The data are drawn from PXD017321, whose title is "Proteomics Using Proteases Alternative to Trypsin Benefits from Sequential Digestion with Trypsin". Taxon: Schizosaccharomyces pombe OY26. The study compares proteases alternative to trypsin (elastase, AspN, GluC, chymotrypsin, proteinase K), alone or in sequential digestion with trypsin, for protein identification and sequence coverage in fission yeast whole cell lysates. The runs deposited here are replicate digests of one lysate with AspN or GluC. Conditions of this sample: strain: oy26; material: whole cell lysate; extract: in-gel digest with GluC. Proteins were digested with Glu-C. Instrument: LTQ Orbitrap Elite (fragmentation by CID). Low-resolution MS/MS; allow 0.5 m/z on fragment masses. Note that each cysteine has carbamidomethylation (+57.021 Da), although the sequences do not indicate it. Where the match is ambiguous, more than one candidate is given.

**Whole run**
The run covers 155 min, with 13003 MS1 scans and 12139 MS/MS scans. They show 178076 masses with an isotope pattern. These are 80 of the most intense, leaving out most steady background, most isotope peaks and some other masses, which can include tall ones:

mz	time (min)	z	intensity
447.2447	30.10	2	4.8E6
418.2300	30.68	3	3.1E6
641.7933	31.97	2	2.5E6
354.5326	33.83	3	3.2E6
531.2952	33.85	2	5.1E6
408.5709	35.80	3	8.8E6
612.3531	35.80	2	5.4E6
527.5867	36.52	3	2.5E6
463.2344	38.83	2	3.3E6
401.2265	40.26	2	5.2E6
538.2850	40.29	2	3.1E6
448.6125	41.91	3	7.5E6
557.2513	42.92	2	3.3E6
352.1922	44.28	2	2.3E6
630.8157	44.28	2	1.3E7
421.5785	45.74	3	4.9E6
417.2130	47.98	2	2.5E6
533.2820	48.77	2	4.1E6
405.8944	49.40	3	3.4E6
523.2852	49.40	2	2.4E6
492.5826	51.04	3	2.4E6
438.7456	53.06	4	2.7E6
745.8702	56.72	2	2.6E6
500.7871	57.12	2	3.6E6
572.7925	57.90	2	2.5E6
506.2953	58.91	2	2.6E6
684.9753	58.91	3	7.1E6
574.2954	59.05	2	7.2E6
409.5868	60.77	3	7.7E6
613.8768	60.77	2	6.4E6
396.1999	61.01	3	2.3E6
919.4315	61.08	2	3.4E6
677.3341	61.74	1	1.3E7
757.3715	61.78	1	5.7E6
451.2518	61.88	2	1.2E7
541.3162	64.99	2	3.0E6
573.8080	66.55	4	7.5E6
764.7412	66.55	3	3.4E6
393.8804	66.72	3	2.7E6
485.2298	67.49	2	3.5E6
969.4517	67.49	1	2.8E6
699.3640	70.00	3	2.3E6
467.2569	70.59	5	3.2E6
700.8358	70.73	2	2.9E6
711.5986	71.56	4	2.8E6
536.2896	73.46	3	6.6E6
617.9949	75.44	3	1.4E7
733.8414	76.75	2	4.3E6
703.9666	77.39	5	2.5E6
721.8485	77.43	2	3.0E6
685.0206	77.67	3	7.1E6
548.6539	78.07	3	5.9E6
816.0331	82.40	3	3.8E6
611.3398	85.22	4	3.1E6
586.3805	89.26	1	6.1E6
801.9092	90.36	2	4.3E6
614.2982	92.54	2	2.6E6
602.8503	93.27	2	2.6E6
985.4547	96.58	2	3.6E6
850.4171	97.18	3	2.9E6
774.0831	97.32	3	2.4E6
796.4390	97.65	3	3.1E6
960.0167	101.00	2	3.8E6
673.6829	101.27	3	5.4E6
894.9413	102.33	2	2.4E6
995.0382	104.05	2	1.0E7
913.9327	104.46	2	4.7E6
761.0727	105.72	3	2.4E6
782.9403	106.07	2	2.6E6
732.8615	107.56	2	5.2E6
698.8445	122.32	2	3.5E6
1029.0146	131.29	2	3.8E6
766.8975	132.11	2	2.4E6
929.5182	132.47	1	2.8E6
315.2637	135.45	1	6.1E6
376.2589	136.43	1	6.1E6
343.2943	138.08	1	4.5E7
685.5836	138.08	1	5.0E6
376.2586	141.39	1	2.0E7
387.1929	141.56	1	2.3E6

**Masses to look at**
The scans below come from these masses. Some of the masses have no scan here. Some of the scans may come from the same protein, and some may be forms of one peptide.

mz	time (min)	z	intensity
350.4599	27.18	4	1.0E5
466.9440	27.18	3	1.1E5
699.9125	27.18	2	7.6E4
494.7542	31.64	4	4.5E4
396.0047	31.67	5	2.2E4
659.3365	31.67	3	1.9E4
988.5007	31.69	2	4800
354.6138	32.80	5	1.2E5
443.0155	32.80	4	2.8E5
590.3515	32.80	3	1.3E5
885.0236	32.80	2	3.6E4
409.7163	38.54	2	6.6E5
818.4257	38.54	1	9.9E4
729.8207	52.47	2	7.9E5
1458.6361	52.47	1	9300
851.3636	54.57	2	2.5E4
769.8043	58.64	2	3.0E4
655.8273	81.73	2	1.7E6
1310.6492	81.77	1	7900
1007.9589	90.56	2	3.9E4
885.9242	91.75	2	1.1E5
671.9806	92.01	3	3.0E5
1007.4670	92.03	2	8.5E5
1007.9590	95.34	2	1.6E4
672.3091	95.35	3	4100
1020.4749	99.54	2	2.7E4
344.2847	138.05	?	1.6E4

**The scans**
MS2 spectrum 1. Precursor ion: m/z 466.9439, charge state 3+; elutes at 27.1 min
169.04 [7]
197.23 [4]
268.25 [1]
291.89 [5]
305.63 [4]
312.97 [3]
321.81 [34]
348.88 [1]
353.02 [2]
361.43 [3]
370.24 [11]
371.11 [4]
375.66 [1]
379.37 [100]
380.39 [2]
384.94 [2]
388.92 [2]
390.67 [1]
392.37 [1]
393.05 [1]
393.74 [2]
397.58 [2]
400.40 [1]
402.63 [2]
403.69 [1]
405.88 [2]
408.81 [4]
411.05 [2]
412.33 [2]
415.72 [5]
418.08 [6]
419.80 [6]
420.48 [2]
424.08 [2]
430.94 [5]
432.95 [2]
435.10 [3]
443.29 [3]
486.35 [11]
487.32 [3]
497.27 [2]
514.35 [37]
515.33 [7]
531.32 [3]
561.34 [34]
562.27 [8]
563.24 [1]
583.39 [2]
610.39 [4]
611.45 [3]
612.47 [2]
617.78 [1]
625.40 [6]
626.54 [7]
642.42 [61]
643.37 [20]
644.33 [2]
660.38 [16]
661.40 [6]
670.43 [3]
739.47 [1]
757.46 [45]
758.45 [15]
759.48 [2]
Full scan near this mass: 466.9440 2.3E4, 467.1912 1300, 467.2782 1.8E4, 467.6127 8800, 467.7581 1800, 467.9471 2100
Shortlist:
#1 RKSAAKPVGRTVE [very high, 99%]
Source protein: Ribosome-associated protein oga1 (oga1, O42914)
Fragment matches: 561.34 = y5, 660.38 = y6, 757.46 = y7, 379.37 = y7 2+, 642.42 = b6, 321.81 = b6 2+, 419.80 = b8 2+, 626.54 = b12 2+, 625.40 = b6-NH3, 370.24 = b7 2+ or y7-H2O 2+, 486.35 = y4-H2O or a5, 514.35 = b5 or y10 2+, 562.27 = y5 isotope, 643.37 = b6 isotope, 661.40 = y6 isotope, 758.45 = y7 isotope

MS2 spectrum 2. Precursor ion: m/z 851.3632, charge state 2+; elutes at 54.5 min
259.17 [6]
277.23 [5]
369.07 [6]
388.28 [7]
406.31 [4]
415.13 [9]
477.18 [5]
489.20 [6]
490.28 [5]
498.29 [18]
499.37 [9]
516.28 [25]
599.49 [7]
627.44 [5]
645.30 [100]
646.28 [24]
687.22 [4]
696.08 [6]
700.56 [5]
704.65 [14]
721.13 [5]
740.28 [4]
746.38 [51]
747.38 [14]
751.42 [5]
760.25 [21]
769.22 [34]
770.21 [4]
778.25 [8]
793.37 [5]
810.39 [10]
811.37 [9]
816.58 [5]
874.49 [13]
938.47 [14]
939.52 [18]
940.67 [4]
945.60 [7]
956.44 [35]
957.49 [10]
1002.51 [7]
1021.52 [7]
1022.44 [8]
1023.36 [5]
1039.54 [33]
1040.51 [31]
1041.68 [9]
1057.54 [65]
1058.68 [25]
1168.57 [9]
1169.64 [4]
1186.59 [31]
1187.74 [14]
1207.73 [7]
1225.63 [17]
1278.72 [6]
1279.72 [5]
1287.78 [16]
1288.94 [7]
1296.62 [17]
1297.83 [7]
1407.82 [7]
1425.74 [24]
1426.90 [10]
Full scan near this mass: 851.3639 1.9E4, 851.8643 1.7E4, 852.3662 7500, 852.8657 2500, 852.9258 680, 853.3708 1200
Shortlist:
#1 NEGNTPSGAQTPAAEEE [very high, 99%]
Source protein: Ribosome-associated protein oga1 (oga1, O42914)
Fragment matches: 277.23 = y2, 406.31 = y3, 477.18 = y4, 645.30 = y6, 746.38 = y7, 874.49 = y8, 945.60 = y9, 1002.51 = y10, 1186.59 = y12, 1287.78 = y13, 415.13 = b4, 516.28 = b5, 956.44 = b10, 1057.54 = b11, 1225.63 = b13, 1296.62 = b14, 1425.74 = b15, 259.17 = y2-H2O, 388.28 = y3-H2O, 627.44 = y6-H2O, 1168.57 = y12-H2O, 498.29 = b5-H2O, 740.28 = b8-NH3, 810.39 = b9-H2O, 938.47 = b10-H2O, 939.52 = b10-NH3, 1039.54 = b11-H2O, 1207.73 = b13-H2O, 1278.72 = b14-H2O, 1407.82 = b15-H2O, 646.28 = y6 isotope, 747.38 = y7 isotope, 940.67 = b10-NH3 isotope, 957.49 = b10 isotope, 1058.68 = b11 isotope, 1187.74 = y12 isotope, 1288.94 = y13 isotope, 1426.90 = b15 isotope

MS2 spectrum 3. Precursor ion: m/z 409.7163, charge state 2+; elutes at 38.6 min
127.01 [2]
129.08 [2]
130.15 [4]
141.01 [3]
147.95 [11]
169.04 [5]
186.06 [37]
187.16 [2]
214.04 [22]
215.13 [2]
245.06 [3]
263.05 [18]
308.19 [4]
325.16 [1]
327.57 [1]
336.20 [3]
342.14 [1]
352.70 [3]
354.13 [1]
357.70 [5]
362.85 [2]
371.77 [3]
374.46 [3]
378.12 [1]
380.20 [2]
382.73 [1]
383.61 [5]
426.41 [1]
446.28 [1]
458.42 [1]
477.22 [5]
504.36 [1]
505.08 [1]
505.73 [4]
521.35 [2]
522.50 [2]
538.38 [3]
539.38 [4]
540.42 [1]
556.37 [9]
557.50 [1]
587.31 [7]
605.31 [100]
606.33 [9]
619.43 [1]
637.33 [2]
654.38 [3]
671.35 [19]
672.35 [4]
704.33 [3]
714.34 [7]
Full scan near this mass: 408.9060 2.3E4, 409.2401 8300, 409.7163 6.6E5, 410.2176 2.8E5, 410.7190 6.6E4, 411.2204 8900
Shortlist:
#1 NVKTLDE [very high, 99%]
Source protein: Ribosome-associated protein oga1 (oga1, O42914)
Fragment matches: 147.95 = y1, 263.05 = y2, 477.22 = y4, 605.31 = y5, 704.33 = y6, 352.70 = y6 2+, 214.04 = b2, 556.37 = b5, 671.35 = b6, 245.06 = y2-H2O, 587.31 = y5-H2O, 538.38 = b5-H2O, 539.38 = b5-NH3, 654.38 = b6-NH3, 186.06 = a2, 540.42 = b5-NH3 isotope, 557.50 = b5 isotope, 606.33 = y5 isotope, 672.35 = b6 isotope

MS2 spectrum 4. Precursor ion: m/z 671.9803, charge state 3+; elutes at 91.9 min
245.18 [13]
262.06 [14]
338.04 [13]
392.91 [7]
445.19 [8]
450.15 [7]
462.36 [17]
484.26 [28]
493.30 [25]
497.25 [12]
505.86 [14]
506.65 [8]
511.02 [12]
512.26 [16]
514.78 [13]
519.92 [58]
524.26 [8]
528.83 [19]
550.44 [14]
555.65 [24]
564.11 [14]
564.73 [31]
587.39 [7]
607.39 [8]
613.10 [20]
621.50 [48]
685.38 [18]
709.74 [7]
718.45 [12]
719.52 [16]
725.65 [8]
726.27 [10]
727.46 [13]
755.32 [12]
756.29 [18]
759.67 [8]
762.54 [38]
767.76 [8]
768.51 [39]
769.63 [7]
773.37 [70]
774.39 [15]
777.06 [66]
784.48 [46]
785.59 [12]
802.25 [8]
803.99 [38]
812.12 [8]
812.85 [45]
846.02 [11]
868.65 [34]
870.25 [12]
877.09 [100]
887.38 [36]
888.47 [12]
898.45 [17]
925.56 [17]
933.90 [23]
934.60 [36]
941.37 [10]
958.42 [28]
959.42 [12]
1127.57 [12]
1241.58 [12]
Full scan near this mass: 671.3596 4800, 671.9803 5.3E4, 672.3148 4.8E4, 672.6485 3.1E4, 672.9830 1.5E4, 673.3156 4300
Shortlist:
#1 RGWGDLVNSAANPDVAENE [very high, 99%]
Source protein: Ribosome-associated protein oga1 (oga1, O42914)
Fragment matches: 262.06 = y2, 773.37 = y7, 887.38 = y8, 958.42 = y9, 685.38 = b6, 784.48 = b7, 392.91 = b7 2+, 898.45 = b8, 493.30 = b9 2+, 528.83 = b10 2+, 1127.57 = b11, 564.73 = b11 2+, 1241.58 = b12, 621.50 = b12 2+, 727.46 = b14 2+, 777.06 = b15 2+, 812.85 = b16 2+, 877.09 = b17 2+, 933.90 = b18 2+, 445.19 = y4-NH3, 755.32 = y7-H2O, 756.29 = y7-NH3, 941.37 = y9-NH3, 484.26 = b9-H2O 2+, 519.92 = b10-H2O 2+, 718.45 = b14-H2O 2+, 774.39 = y7 isotope, 785.59 = b7 isotope, 888.47 = y8 isotope, 959.42 = y9 isotope

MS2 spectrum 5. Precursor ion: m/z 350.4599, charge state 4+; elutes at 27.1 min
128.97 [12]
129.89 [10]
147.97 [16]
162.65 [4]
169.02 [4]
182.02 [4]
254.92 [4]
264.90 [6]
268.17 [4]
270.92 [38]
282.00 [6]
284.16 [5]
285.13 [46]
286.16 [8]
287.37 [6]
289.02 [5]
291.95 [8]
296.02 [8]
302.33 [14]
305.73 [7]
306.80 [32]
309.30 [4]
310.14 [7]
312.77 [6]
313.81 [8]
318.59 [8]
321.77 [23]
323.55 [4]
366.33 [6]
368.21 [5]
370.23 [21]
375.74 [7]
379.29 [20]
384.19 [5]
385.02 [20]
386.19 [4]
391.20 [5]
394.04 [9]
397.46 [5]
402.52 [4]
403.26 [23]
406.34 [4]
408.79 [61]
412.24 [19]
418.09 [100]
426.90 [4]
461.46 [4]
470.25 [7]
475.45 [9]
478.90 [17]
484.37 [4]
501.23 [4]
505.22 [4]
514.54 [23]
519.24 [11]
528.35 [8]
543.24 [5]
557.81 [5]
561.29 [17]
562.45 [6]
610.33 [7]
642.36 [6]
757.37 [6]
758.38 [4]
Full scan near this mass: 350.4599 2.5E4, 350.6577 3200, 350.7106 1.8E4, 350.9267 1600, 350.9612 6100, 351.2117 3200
Same neutral mass as scan 1, in a different charge state and at about the same time. Recurring here: scan 1's y5, y7 and y7 2+.
Shortlist:
#1 RKSAAKPVGRTVE [very high, 99%]
Source protein: Ribosome-associated protein oga1 (oga1, O42914)
Fragment matches: 147.97 = y1, 561.29 = y5, 757.37 = y7, 379.29 = y7 2+, 296.02 = y8 3+, 478.90 = y9 2+, 514.54 = y10 2+, 557.81 = y11 2+, 285.13 = b2, 385.02 = b11 3+, 418.09 = b12 3+, 543.24 = y5-H2O, 268.17 = b2-NH3, 128.97 = a1, 321.77 = b6 2+ or y6-H2O 2+, 370.23 = b7 2+ or y7-H2O 2+, 562.45 = y5 isotope, 758.38 = y7 isotope

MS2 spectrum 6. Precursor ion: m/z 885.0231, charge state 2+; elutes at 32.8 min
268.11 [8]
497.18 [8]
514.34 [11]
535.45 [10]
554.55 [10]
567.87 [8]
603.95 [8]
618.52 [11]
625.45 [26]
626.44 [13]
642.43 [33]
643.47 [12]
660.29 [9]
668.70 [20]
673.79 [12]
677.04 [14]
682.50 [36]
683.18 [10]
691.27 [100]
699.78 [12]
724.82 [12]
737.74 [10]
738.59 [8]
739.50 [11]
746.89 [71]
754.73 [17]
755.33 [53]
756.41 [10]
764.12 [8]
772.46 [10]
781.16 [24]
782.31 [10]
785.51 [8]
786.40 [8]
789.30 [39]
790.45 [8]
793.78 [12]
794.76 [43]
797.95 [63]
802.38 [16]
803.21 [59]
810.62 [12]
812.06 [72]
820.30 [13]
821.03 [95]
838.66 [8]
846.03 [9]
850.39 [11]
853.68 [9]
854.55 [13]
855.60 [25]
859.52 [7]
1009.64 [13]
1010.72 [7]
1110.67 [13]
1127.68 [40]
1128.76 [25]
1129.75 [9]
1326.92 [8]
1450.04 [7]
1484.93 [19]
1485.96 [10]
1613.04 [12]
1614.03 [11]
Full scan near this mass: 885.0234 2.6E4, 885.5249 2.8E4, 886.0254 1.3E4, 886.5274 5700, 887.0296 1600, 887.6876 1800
Shortlist:
#1 RKSAAKPVGRTVEKLE [very high, 99%]
Source protein: Ribosome-associated protein oga1 (oga1, O42914)
Fragment matches: 1127.68 = y10, 1326.92 = y12, 699.78 = y13 2+, 1484.93 = y14, 1613.04 = y15, 514.34 = b5, 642.43 = b6, 739.50 = b7, 838.66 = b8, 691.27 = b13 2+, 755.33 = b14 2+, 1110.67 = y10-NH3, 268.11 = b2-NH3, 497.18 = b5-NH3, 625.45 = b6-NH3, 567.87 = b11-H2O 2+, 626.44 = b6-NH3 isotope, 643.47 = b6 isotope, 1128.76 = y10 isotope, 1485.96 = y14 isotope, 1614.03 = y15 isotope

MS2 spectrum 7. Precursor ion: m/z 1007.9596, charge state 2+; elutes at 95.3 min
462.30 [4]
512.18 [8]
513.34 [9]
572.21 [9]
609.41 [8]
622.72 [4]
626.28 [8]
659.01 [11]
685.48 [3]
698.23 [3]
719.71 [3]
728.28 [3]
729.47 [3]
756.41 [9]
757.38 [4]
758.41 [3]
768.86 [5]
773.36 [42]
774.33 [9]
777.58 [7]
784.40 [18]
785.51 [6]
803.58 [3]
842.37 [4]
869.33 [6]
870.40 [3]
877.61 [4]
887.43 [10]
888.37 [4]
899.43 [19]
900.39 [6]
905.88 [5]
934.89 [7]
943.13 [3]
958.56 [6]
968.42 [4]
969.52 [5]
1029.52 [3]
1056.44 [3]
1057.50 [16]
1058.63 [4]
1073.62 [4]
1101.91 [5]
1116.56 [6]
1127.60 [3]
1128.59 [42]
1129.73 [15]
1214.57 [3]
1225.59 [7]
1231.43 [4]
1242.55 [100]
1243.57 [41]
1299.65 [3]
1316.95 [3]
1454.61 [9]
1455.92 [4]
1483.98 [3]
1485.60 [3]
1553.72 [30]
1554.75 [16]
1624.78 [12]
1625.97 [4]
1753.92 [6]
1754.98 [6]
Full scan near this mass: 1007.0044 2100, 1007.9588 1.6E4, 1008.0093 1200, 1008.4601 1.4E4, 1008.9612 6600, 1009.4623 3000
Compared with scan 4, this peptide measures about 0.99 Da heavier. Recurring here: that scan's b6, b7, y7 and y8.
Shortlist:
#1 RGWGDLVN[Deamidated]SAANPDVAENE [very high, 99%]
Source protein: Ribosome-associated protein oga1 (oga1, O42914)
Fragment matches: 462.30 = y4, 773.36 = y7, 887.43 = y8, 1116.56 = y11, 1231.43 = y12, 572.21 = b5, 685.48 = b6, 784.40 = b7, 899.43 = b8, 1057.50 = b10, 1128.59 = b11, 1242.55 = b12, 1454.61 = b14, 1553.72 = b15, 1624.78 = b16, 1753.92 = b17, 869.33 = y8-H2O, 968.42 = b9-H2O, 969.52 = b9-NH3, 1225.59 = b12-NH3, 756.41 = a7, 774.33 = y7 isotope, 785.51 = b7 isotope, 888.37 = y8 isotope, 900.39 = b8 isotope, 1058.63 = b10 isotope, 1129.73 = b11 isotope, 1243.57 = b12 isotope, 1554.75 = b15 isotope, 1625.97 = b16 isotope, 1754.98 = b17 isotope

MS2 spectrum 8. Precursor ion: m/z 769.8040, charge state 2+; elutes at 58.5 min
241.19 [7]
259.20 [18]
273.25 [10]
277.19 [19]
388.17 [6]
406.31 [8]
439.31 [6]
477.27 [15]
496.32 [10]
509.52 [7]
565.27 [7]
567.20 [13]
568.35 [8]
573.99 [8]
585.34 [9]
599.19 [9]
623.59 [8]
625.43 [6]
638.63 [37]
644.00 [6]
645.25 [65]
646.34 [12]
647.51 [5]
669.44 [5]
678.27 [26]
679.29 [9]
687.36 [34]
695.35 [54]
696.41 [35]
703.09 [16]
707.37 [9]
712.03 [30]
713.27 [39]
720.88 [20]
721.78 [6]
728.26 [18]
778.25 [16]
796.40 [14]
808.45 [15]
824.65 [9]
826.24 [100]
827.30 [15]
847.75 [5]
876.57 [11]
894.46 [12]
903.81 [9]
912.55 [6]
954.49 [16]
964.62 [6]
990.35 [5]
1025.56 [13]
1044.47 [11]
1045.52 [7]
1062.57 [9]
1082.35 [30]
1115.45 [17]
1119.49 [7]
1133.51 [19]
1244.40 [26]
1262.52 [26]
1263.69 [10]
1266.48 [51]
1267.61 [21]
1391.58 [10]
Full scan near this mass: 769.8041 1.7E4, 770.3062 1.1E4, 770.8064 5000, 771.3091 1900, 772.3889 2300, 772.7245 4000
Compared with scan 2, the neutral mass is about 163.12 Da lighter. Shared peaks include scan 2's y2, y4 and y6. Moved by the same mass: scan 2's b11 to 894.46 (b9 here), b14 to 1133.51 (b12 here), b15 to 1262.52 (b13 here).
Shortlist:
#1 GNTPSGAQT[Phospho]PAAEEE [very high, 99%]
Source protein: Ribosome-associated protein oga1 (oga1, O42914)
Fragment matches: 277.19 = y2, 477.27 = y4, 645.25 = y6, 826.24 = y7, 1082.35 = y10, 1266.48 = y12, 273.25 = b3, 585.34 = b7, 713.27 = b8, 894.46 = b9, 1133.51 = b12, 1262.52 = b13, 1391.58 = b14, 388.17 = y3-H2O, 728.26 = y7-H3PO4, 439.31 = b5-H2O, 567.20 = b7-H2O, 695.35 = b8-H2O, 796.40 = b9-H3PO4, 964.62 = b11-H3PO4, 1044.47 = b11-H2O, 1115.45 = b12-H2O, 1244.40 = b13-H2O, 720.88 = prec-H3PO4 2+, 646.34 = y6 isotope, 827.30 = y7 isotope, 1263.69 = b13 isotope, 1267.61 = y12 isotope

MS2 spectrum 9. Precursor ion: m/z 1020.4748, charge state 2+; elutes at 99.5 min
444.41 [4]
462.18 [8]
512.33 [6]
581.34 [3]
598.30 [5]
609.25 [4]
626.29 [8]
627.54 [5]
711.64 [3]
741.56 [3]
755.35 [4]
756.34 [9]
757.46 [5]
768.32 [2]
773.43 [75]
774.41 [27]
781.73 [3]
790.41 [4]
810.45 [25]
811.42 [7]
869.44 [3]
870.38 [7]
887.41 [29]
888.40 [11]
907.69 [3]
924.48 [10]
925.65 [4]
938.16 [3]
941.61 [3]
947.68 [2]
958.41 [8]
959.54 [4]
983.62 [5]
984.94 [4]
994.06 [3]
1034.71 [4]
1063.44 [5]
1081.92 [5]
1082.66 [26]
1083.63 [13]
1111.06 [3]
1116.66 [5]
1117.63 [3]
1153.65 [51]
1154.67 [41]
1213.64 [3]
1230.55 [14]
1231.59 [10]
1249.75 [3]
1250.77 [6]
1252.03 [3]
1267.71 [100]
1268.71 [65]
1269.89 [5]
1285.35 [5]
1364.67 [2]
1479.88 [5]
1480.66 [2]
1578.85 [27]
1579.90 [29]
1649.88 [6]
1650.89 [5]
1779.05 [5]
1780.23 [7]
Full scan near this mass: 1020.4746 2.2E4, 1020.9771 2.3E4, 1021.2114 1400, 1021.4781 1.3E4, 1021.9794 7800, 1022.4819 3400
Relative to scan 4, the neutral mass is about 26.02 Da heavier. The peaks in common include that scan's y7, y8 and y9. Moved by the same mass: scan 4's b7 to 810.45, b8 to 924.48, b11 to 1153.65, b12 to 1267.71.
Shortlist:
#1 [Delta:H(2)C(2)]-RGWGDLVNSAANPDVAENE [moderate, 80%]
Source protein: Ribosome-associated protein oga1 (oga1, O42914), if the peptide is right
Fragment matches: 462.18 = y4, 773.43 = y7, 887.41 = y8, 958.41 = y9, 1230.55 = y12, 598.30 = b5, 810.45 = b7, 924.48 = b8, 1082.66 = b10, 1153.65 = b11, 1267.71 = b12, 1364.67 = b13, 1578.85 = b15, 1649.88 = b16, 755.35 = y7-H2O, 756.34 = y7-NH3, 869.44 = y8-H2O, 870.38 = y8-NH3, 581.34 = b5-NH3, 1249.75 = b12-H2O, 1250.77 = b12-NH3, 983.62 = a9, 757.46 = y7-NH3 isotope, 774.41 = y7 isotope, 811.42 = b7 isotope, 888.40 = y8 isotope, 925.65 = b8 isotope, 959.54 = y9 isotope, 1083.63 = b10 isotope, 1154.67 = b11 isotope, 1231.59 = y12 isotope, 1268.71 = b12 isotope, 1579.90 = b15 isotope, 1650.89 = b16 isotope

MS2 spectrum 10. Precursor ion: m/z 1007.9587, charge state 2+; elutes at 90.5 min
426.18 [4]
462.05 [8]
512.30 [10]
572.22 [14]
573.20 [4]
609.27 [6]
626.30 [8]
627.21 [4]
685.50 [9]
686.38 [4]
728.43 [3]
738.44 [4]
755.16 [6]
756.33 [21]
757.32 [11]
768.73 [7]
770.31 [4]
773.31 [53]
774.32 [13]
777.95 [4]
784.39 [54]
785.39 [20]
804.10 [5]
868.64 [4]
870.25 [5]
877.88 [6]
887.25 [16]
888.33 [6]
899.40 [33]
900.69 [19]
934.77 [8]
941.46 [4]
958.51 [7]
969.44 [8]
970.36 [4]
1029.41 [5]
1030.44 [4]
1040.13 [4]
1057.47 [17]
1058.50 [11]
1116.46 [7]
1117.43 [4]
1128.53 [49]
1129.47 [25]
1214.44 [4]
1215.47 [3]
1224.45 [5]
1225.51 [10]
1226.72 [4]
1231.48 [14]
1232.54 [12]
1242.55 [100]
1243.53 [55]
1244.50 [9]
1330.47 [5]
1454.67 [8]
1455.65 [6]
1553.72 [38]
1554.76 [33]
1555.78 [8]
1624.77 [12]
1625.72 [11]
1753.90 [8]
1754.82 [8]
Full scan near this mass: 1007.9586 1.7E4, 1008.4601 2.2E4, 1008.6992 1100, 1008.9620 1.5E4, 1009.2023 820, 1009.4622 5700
The same precursor as scan 7, but 5 min earlier. The peaks in common include that scan's b15, b16, b17, y4, y7, y8, y11 and y12.
Shortlist:
#1 RGWGDLVN[Deamidated]SAANPDVAENE [very high, 99%]
Source protein: Ribosome-associated protein oga1 (oga1, O42914)
Fragment matches: 462.05 = y4, 773.31 = y7, 887.25 = y8, 1029.41 = y10, 1116.46 = y11, 1231.48 = y12, 1330.47 = y13, 572.22 = b5, 685.50 = b6, 784.39 = b7, 899.40 = b8, 1057.47 = b10, 1128.53 = b11, 1242.55 = b12, 1454.67 = b14, 1553.72 = b15, 1624.77 = b16, 1753.90 = b17, 870.25 = y8-NH3, 941.46 = y9-NH3, 1214.44 = y12-NH3, 969.44 = b9-NH3, 1224.45 = b12-H2O, 1225.51 = b12-NH3, 756.33 = a7 or y7-NH3, 573.20 = b5 isotope, 686.38 = b6 isotope, 774.32 = y7 isotope, 785.39 = b7 isotope, 888.33 = y8 isotope, 970.36 = b9-NH3 isotope, 1030.44 = y10 isotope, 1058.50 = b10 isotope, 1117.43 = y11 isotope, 1129.47 = b11 isotope, 1215.47 = y12-NH3 isotope, 1232.54 = y12 isotope, 1243.53 = b12 isotope, 1455.65 = b14 isotope, 1554.76 = b15 isotope, 1625.72 = b16 isotope, 1754.82 = b17 isotope

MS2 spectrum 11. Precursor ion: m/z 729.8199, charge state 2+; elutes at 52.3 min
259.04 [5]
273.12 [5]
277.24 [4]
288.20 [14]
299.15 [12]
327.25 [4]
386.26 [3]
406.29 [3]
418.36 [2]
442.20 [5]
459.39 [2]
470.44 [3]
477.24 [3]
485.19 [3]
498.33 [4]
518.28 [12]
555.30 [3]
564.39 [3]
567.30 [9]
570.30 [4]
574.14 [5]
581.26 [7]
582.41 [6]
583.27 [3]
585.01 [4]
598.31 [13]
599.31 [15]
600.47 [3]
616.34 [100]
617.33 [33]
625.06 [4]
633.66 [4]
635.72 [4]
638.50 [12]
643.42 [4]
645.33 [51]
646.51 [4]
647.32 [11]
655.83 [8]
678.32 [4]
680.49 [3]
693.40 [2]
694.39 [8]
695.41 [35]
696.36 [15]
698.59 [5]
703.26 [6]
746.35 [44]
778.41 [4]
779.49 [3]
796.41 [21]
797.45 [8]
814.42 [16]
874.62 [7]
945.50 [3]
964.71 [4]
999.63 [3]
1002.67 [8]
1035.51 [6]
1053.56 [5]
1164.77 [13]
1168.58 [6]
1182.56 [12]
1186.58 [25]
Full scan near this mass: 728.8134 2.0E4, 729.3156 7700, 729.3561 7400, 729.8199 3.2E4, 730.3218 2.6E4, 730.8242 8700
Against scan 8, the neutral mass is about 79.97 Da lighter. The peaks in common include scan 8's b3, y2, y4 and y6. Shifted by that mass: that scan's b9 to 814.42, b12 to 1053.56, b13 to 1182.56, y7 to 746.35, y12 to 1186.58.
Shortlist:
#1 GNTPSGAQTPAAEEE [very high, 99%]
Source protein: Ribosome-associated protein oga1 (oga1, O42914)
Fragment matches: 277.24 = y2, 406.29 = y3, 477.24 = y4, 645.33 = y6, 746.35 = y7, 945.50 = y9, 1186.58 = y12, 273.12 = b3, 814.42 = b9, 1053.56 = b12, 1182.56 = b13, 1168.58 = y12-H2O, 567.30 = b7-H2O, 695.41 = b8-H2O, 796.41 = b9-H2O, 1035.51 = b12-H2O, 646.51 = y6 isotope, 797.45 = b9-H2O isotope

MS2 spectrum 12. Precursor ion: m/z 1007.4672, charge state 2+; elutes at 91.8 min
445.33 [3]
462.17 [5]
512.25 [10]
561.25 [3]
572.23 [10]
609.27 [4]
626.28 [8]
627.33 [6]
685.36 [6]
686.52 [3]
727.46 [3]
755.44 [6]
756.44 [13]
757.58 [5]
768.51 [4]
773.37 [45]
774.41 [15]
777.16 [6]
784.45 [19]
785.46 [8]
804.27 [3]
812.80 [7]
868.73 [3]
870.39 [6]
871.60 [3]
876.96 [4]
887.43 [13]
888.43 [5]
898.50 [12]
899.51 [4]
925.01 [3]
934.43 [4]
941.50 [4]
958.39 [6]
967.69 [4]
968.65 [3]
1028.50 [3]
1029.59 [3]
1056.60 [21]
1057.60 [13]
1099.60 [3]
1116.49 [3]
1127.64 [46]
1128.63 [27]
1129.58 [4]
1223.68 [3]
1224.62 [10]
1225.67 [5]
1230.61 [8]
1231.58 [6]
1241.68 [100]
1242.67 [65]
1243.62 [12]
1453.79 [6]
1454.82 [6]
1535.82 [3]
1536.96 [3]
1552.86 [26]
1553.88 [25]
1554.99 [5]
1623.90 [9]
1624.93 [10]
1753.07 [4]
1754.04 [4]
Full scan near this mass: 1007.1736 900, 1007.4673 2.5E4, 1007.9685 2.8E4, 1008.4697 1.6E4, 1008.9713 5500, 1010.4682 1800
Same neutral mass as scan 4, in a different charge state and at about the same time. The peaks in common include that scan's b6, b7, b8, b11, b12, y7, y8 and y9.
Shortlist:
#1 RGWGDLVNSAANPDVAENE [very high, 99%]
Source protein: Ribosome-associated protein oga1 (oga1, O42914)
Fragment matches: 462.17 = y4, 561.25 = y5, 773.37 = y7, 887.43 = y8, 958.39 = y9, 1116.49 = y11, 1230.61 = y12, 572.23 = b5, 685.36 = b6, 784.45 = b7, 898.50 = b8, 1056.60 = b10, 1127.64 = b11, 1241.68 = b12, 1453.79 = b14, 1552.86 = b15, 1623.90 = b16, 755.44 = y7-H2O, 941.50 = y9-NH3, 1223.68 = b12-H2O, 1224.62 = b12-NH3, 1535.82 = b15-NH3, 756.44 = a7, 686.52 = b6 isotope, 774.41 = y7 isotope, 785.46 = b7 isotope, 888.43 = y8 isotope, 899.51 = b8 isotope, 1057.60 = b10 isotope, 1128.63 = b11 isotope, 1225.67 = b12-NH3 isotope, 1231.58 = y12 isotope, 1242.67 = b12 isotope, 1454.82 = b14 isotope, 1536.96 = b15-NH3 isotope, 1553.88 = b15 isotope, 1624.93 = b16 isotope

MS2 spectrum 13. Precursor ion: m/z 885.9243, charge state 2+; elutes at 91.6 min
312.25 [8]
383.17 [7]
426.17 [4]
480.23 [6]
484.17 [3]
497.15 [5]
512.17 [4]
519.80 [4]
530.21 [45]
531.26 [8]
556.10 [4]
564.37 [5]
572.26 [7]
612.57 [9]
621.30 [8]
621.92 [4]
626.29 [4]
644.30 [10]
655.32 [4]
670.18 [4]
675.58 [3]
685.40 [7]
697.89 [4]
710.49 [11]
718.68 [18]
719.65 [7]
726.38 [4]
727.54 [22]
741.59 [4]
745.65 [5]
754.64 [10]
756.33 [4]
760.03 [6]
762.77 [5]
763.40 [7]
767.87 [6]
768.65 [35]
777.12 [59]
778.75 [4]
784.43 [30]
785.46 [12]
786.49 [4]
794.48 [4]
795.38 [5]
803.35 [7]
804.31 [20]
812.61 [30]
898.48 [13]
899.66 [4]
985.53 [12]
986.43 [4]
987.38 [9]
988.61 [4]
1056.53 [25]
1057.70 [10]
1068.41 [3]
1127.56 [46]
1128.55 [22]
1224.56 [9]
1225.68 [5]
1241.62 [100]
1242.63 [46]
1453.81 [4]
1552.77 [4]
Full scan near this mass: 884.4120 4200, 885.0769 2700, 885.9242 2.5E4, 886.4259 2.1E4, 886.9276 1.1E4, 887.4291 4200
Against scan 4, the neutral mass is about 243.09 Da lighter. The peaks in common include that scan's b7, b8, b11, b12, b12 2+, b14 2+, b15 2+ and b16 2+. Moved by the same mass: that scan's y7 to 530.21 (y5 here), y8 to 644.30 (y6 here).
Shortlist:
#1 RGWGDLVNSAANPDVAE [very high, 99%]
Source protein: Ribosome-associated protein oga1 (oga1, O42914)
Fragment matches: 530.21 = y5, 644.30 = y6, 987.38 = y10, 572.26 = b5, 685.40 = b6, 784.43 = b7, 898.48 = b8, 985.53 = b9, 1056.53 = b10, 1127.56 = b11, 1241.62 = b12, 621.30 = b12 2+, 1453.81 = b14, 727.54 = b14 2+, 1552.77 = b15, 777.12 = b15 2+, 812.61 = b16 2+, 512.17 = y5-H2O, 626.29 = y6-H2O, 1068.41 = y11-H2O, 383.17 = b3-NH3, 1224.56 = b12-NH3, 756.33 = a7, 531.26 = y5 isotope, 785.46 = b7 isotope, 899.66 = b8 isotope, 986.43 = b9 isotope, 1057.70 = b10 isotope, 1128.55 = b11 isotope, 1225.68 = b12-NH3 isotope, 1242.63 = b12 isotope

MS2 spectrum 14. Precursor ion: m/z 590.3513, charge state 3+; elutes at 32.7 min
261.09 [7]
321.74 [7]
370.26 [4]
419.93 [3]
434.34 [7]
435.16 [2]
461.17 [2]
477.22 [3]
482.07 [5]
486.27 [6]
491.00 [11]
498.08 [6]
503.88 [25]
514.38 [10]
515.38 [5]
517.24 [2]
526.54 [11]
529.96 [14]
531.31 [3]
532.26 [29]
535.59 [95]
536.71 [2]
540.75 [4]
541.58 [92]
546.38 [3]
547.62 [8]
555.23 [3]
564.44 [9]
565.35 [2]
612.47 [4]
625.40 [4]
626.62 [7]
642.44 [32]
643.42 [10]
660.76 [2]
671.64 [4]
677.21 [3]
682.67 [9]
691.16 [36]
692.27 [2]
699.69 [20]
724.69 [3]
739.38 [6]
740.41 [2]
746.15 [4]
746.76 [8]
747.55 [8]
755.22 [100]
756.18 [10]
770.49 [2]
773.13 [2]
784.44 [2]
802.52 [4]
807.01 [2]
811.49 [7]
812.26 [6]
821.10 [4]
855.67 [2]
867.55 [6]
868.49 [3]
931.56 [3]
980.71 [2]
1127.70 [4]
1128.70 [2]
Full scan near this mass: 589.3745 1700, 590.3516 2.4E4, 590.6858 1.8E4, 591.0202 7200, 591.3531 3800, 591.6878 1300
The same neutral mass as scan 6, in a different charge state and at about the same time. Shared peaks include scan 6's b5, b6, b7, b13 2+, b14 2+, y10 and y13 2+.
Shortlist:
#1 RKSAAKPVGRTVEKLE [very high, 99%]
Source protein: Ribosome-associated protein oga1 (oga1, O42914)
Fragment matches: 261.09 = y2, 931.56 = y8, 1127.70 = y10, 564.44 = y10 2+, 699.69 = y13 2+, 807.01 = y15 2+, 514.38 = b5, 642.44 = b6, 739.38 = b7, 419.93 = b8 2+, 526.54 = b10 2+, 626.62 = b12 2+, 691.16 = b13 2+, 755.22 = b14 2+, 503.88 = b14 3+, 811.49 = b15 2+, 541.58 = b15 3+, 625.40 = b6-NH3, 515.38 = b5 isotope, 643.42 = b6 isotope, 740.41 = b7 isotope, 1128.70 = y10 isotope

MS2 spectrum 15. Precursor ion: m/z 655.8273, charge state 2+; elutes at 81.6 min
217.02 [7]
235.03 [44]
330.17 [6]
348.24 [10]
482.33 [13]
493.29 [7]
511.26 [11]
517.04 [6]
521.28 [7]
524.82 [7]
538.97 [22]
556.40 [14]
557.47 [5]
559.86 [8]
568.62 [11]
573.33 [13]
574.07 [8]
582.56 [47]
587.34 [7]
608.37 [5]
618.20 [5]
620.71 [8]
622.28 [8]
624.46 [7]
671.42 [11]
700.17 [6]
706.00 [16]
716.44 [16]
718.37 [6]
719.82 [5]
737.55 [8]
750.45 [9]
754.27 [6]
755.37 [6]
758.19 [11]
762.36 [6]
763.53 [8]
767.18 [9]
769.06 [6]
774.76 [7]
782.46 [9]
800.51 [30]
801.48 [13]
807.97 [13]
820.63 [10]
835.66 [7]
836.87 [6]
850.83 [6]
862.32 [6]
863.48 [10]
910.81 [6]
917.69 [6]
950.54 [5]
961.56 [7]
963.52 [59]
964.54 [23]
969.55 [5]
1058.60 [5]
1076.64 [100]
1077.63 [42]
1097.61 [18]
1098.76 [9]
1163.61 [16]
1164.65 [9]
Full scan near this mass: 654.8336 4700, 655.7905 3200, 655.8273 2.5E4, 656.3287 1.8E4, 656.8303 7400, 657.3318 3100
Compared with scan 3, this peptide measures about 492.22 Da heavier. Shared peaks include scan 3's b5 and b6. Moved by the same mass: that scan's y2 to 755.37 (y6 here), y4 to 969.55 (y8 here), y5 to 1097.61 (y9 here).
Shortlist:
#1 NVKTLDEYLSE [very high, 99%]
Source protein: Ribosome-associated protein oga1 (oga1, O42914)
Fragment matches: 235.03 = y2, 348.24 = y3, 511.26 = y4, 755.37 = y6, 969.55 = y8, 1097.61 = y9, 556.40 = b5, 671.42 = b6, 800.51 = b7, 963.52 = b8, 482.33 = b8 2+, 1076.64 = b9, 538.97 = b9 2+, 1163.61 = b10, 582.56 = b10 2+, 330.17 = y3-H2O, 493.29 = y4-H2O, 622.28 = y5-H2O, 782.46 = b7-H2O, 1058.60 = b9-H2O, 557.47 = b5 isotope, 801.48 = b7 isotope, 964.54 = b8 isotope, 1077.63 = b9 isotope, 1098.76 = y9 isotope, 1164.65 = b10 isotope

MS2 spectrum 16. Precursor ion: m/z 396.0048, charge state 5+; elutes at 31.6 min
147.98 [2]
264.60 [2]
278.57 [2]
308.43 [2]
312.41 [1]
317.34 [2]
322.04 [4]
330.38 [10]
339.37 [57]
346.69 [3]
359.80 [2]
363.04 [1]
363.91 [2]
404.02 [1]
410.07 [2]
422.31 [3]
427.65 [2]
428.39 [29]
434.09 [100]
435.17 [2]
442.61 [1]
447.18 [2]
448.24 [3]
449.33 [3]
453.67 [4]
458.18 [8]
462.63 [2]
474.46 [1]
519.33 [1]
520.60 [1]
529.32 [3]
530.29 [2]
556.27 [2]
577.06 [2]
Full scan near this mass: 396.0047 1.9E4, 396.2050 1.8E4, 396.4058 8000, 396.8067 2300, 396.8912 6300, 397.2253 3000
Shortlist:
#1 FDRHSQTGRVDTKKATE [high, 90%]
Source protein: Ribosome-associated protein oga1 (oga1, O42914)
Fragment matches: 448.24 = y4, 339.37 = y6 2+, 434.09 = b11 3+, 330.38 = y6-H2O 2+

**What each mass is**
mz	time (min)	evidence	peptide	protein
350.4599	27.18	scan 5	RKSAAKPVGRTVE	oga1
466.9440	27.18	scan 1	RKSAAKPVGRTVE	oga1
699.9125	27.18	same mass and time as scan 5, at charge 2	RKSAAKPVGRTVE	oga1
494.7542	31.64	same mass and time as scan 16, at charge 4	FDRHSQTGRVDTKKATE	oga1
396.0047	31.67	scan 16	FDRHSQTGRVDTKKATE	oga1
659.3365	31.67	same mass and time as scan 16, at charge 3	FDRHSQTGRVDTKKATE	oga1
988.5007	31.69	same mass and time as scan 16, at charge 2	FDRHSQTGRVDTKKATE	oga1
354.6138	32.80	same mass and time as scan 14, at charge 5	RKSAAKPVGRTVEKLE	oga1
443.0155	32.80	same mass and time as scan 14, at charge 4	RKSAAKPVGRTVEKLE	oga1
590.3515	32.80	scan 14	RKSAAKPVGRTVEKLE	oga1
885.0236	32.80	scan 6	RKSAAKPVGRTVEKLE	oga1
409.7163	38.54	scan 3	NVKTLDE	oga1
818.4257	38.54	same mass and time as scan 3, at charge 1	NVKTLDE	oga1
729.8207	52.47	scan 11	GNTPSGAQTPAAEEE	oga1
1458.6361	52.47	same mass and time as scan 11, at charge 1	GNTPSGAQTPAAEEE	oga1
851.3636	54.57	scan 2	NEGNTPSGAQTPAAEEE	oga1
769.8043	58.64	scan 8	GNTPSGAQT[Phospho]PAAEEE	oga1
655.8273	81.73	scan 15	NVKTLDEYLSE	oga1
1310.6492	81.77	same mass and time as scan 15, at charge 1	NVKTLDEYLSE	oga1
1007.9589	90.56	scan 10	RGWGDLVN[Deamidated]SAANPDVAENE	oga1
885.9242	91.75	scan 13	RGWGDLVNSAANPDVAE	oga1
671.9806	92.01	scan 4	RGWGDLVNSAANPDVAENE	oga1
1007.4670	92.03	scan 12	RGWGDLVNSAANPDVAENE	oga1
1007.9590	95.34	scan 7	RGWGDLVN[Deamidated]SAANPDVAENE	oga1
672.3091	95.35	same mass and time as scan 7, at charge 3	RGWGDLVN[Deamidated]SAANPDVAENE	oga1
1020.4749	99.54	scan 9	[Delta:H(2)C(2)]-RGWGDLVNSAANPDVAENE (uncertain)	oga1, if the peptide is right
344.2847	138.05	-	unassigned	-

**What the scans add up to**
- Scans 1, 2, 3, 4, 5, 6, 7, 8, 10, 11, 12, 13, 14, 15 and 16: 9 peptides of Ribosome-associated protein oga1 (oga1, O42914). These scans cover residues 122-199 of its 284 residues. Scan 9 may belong here too.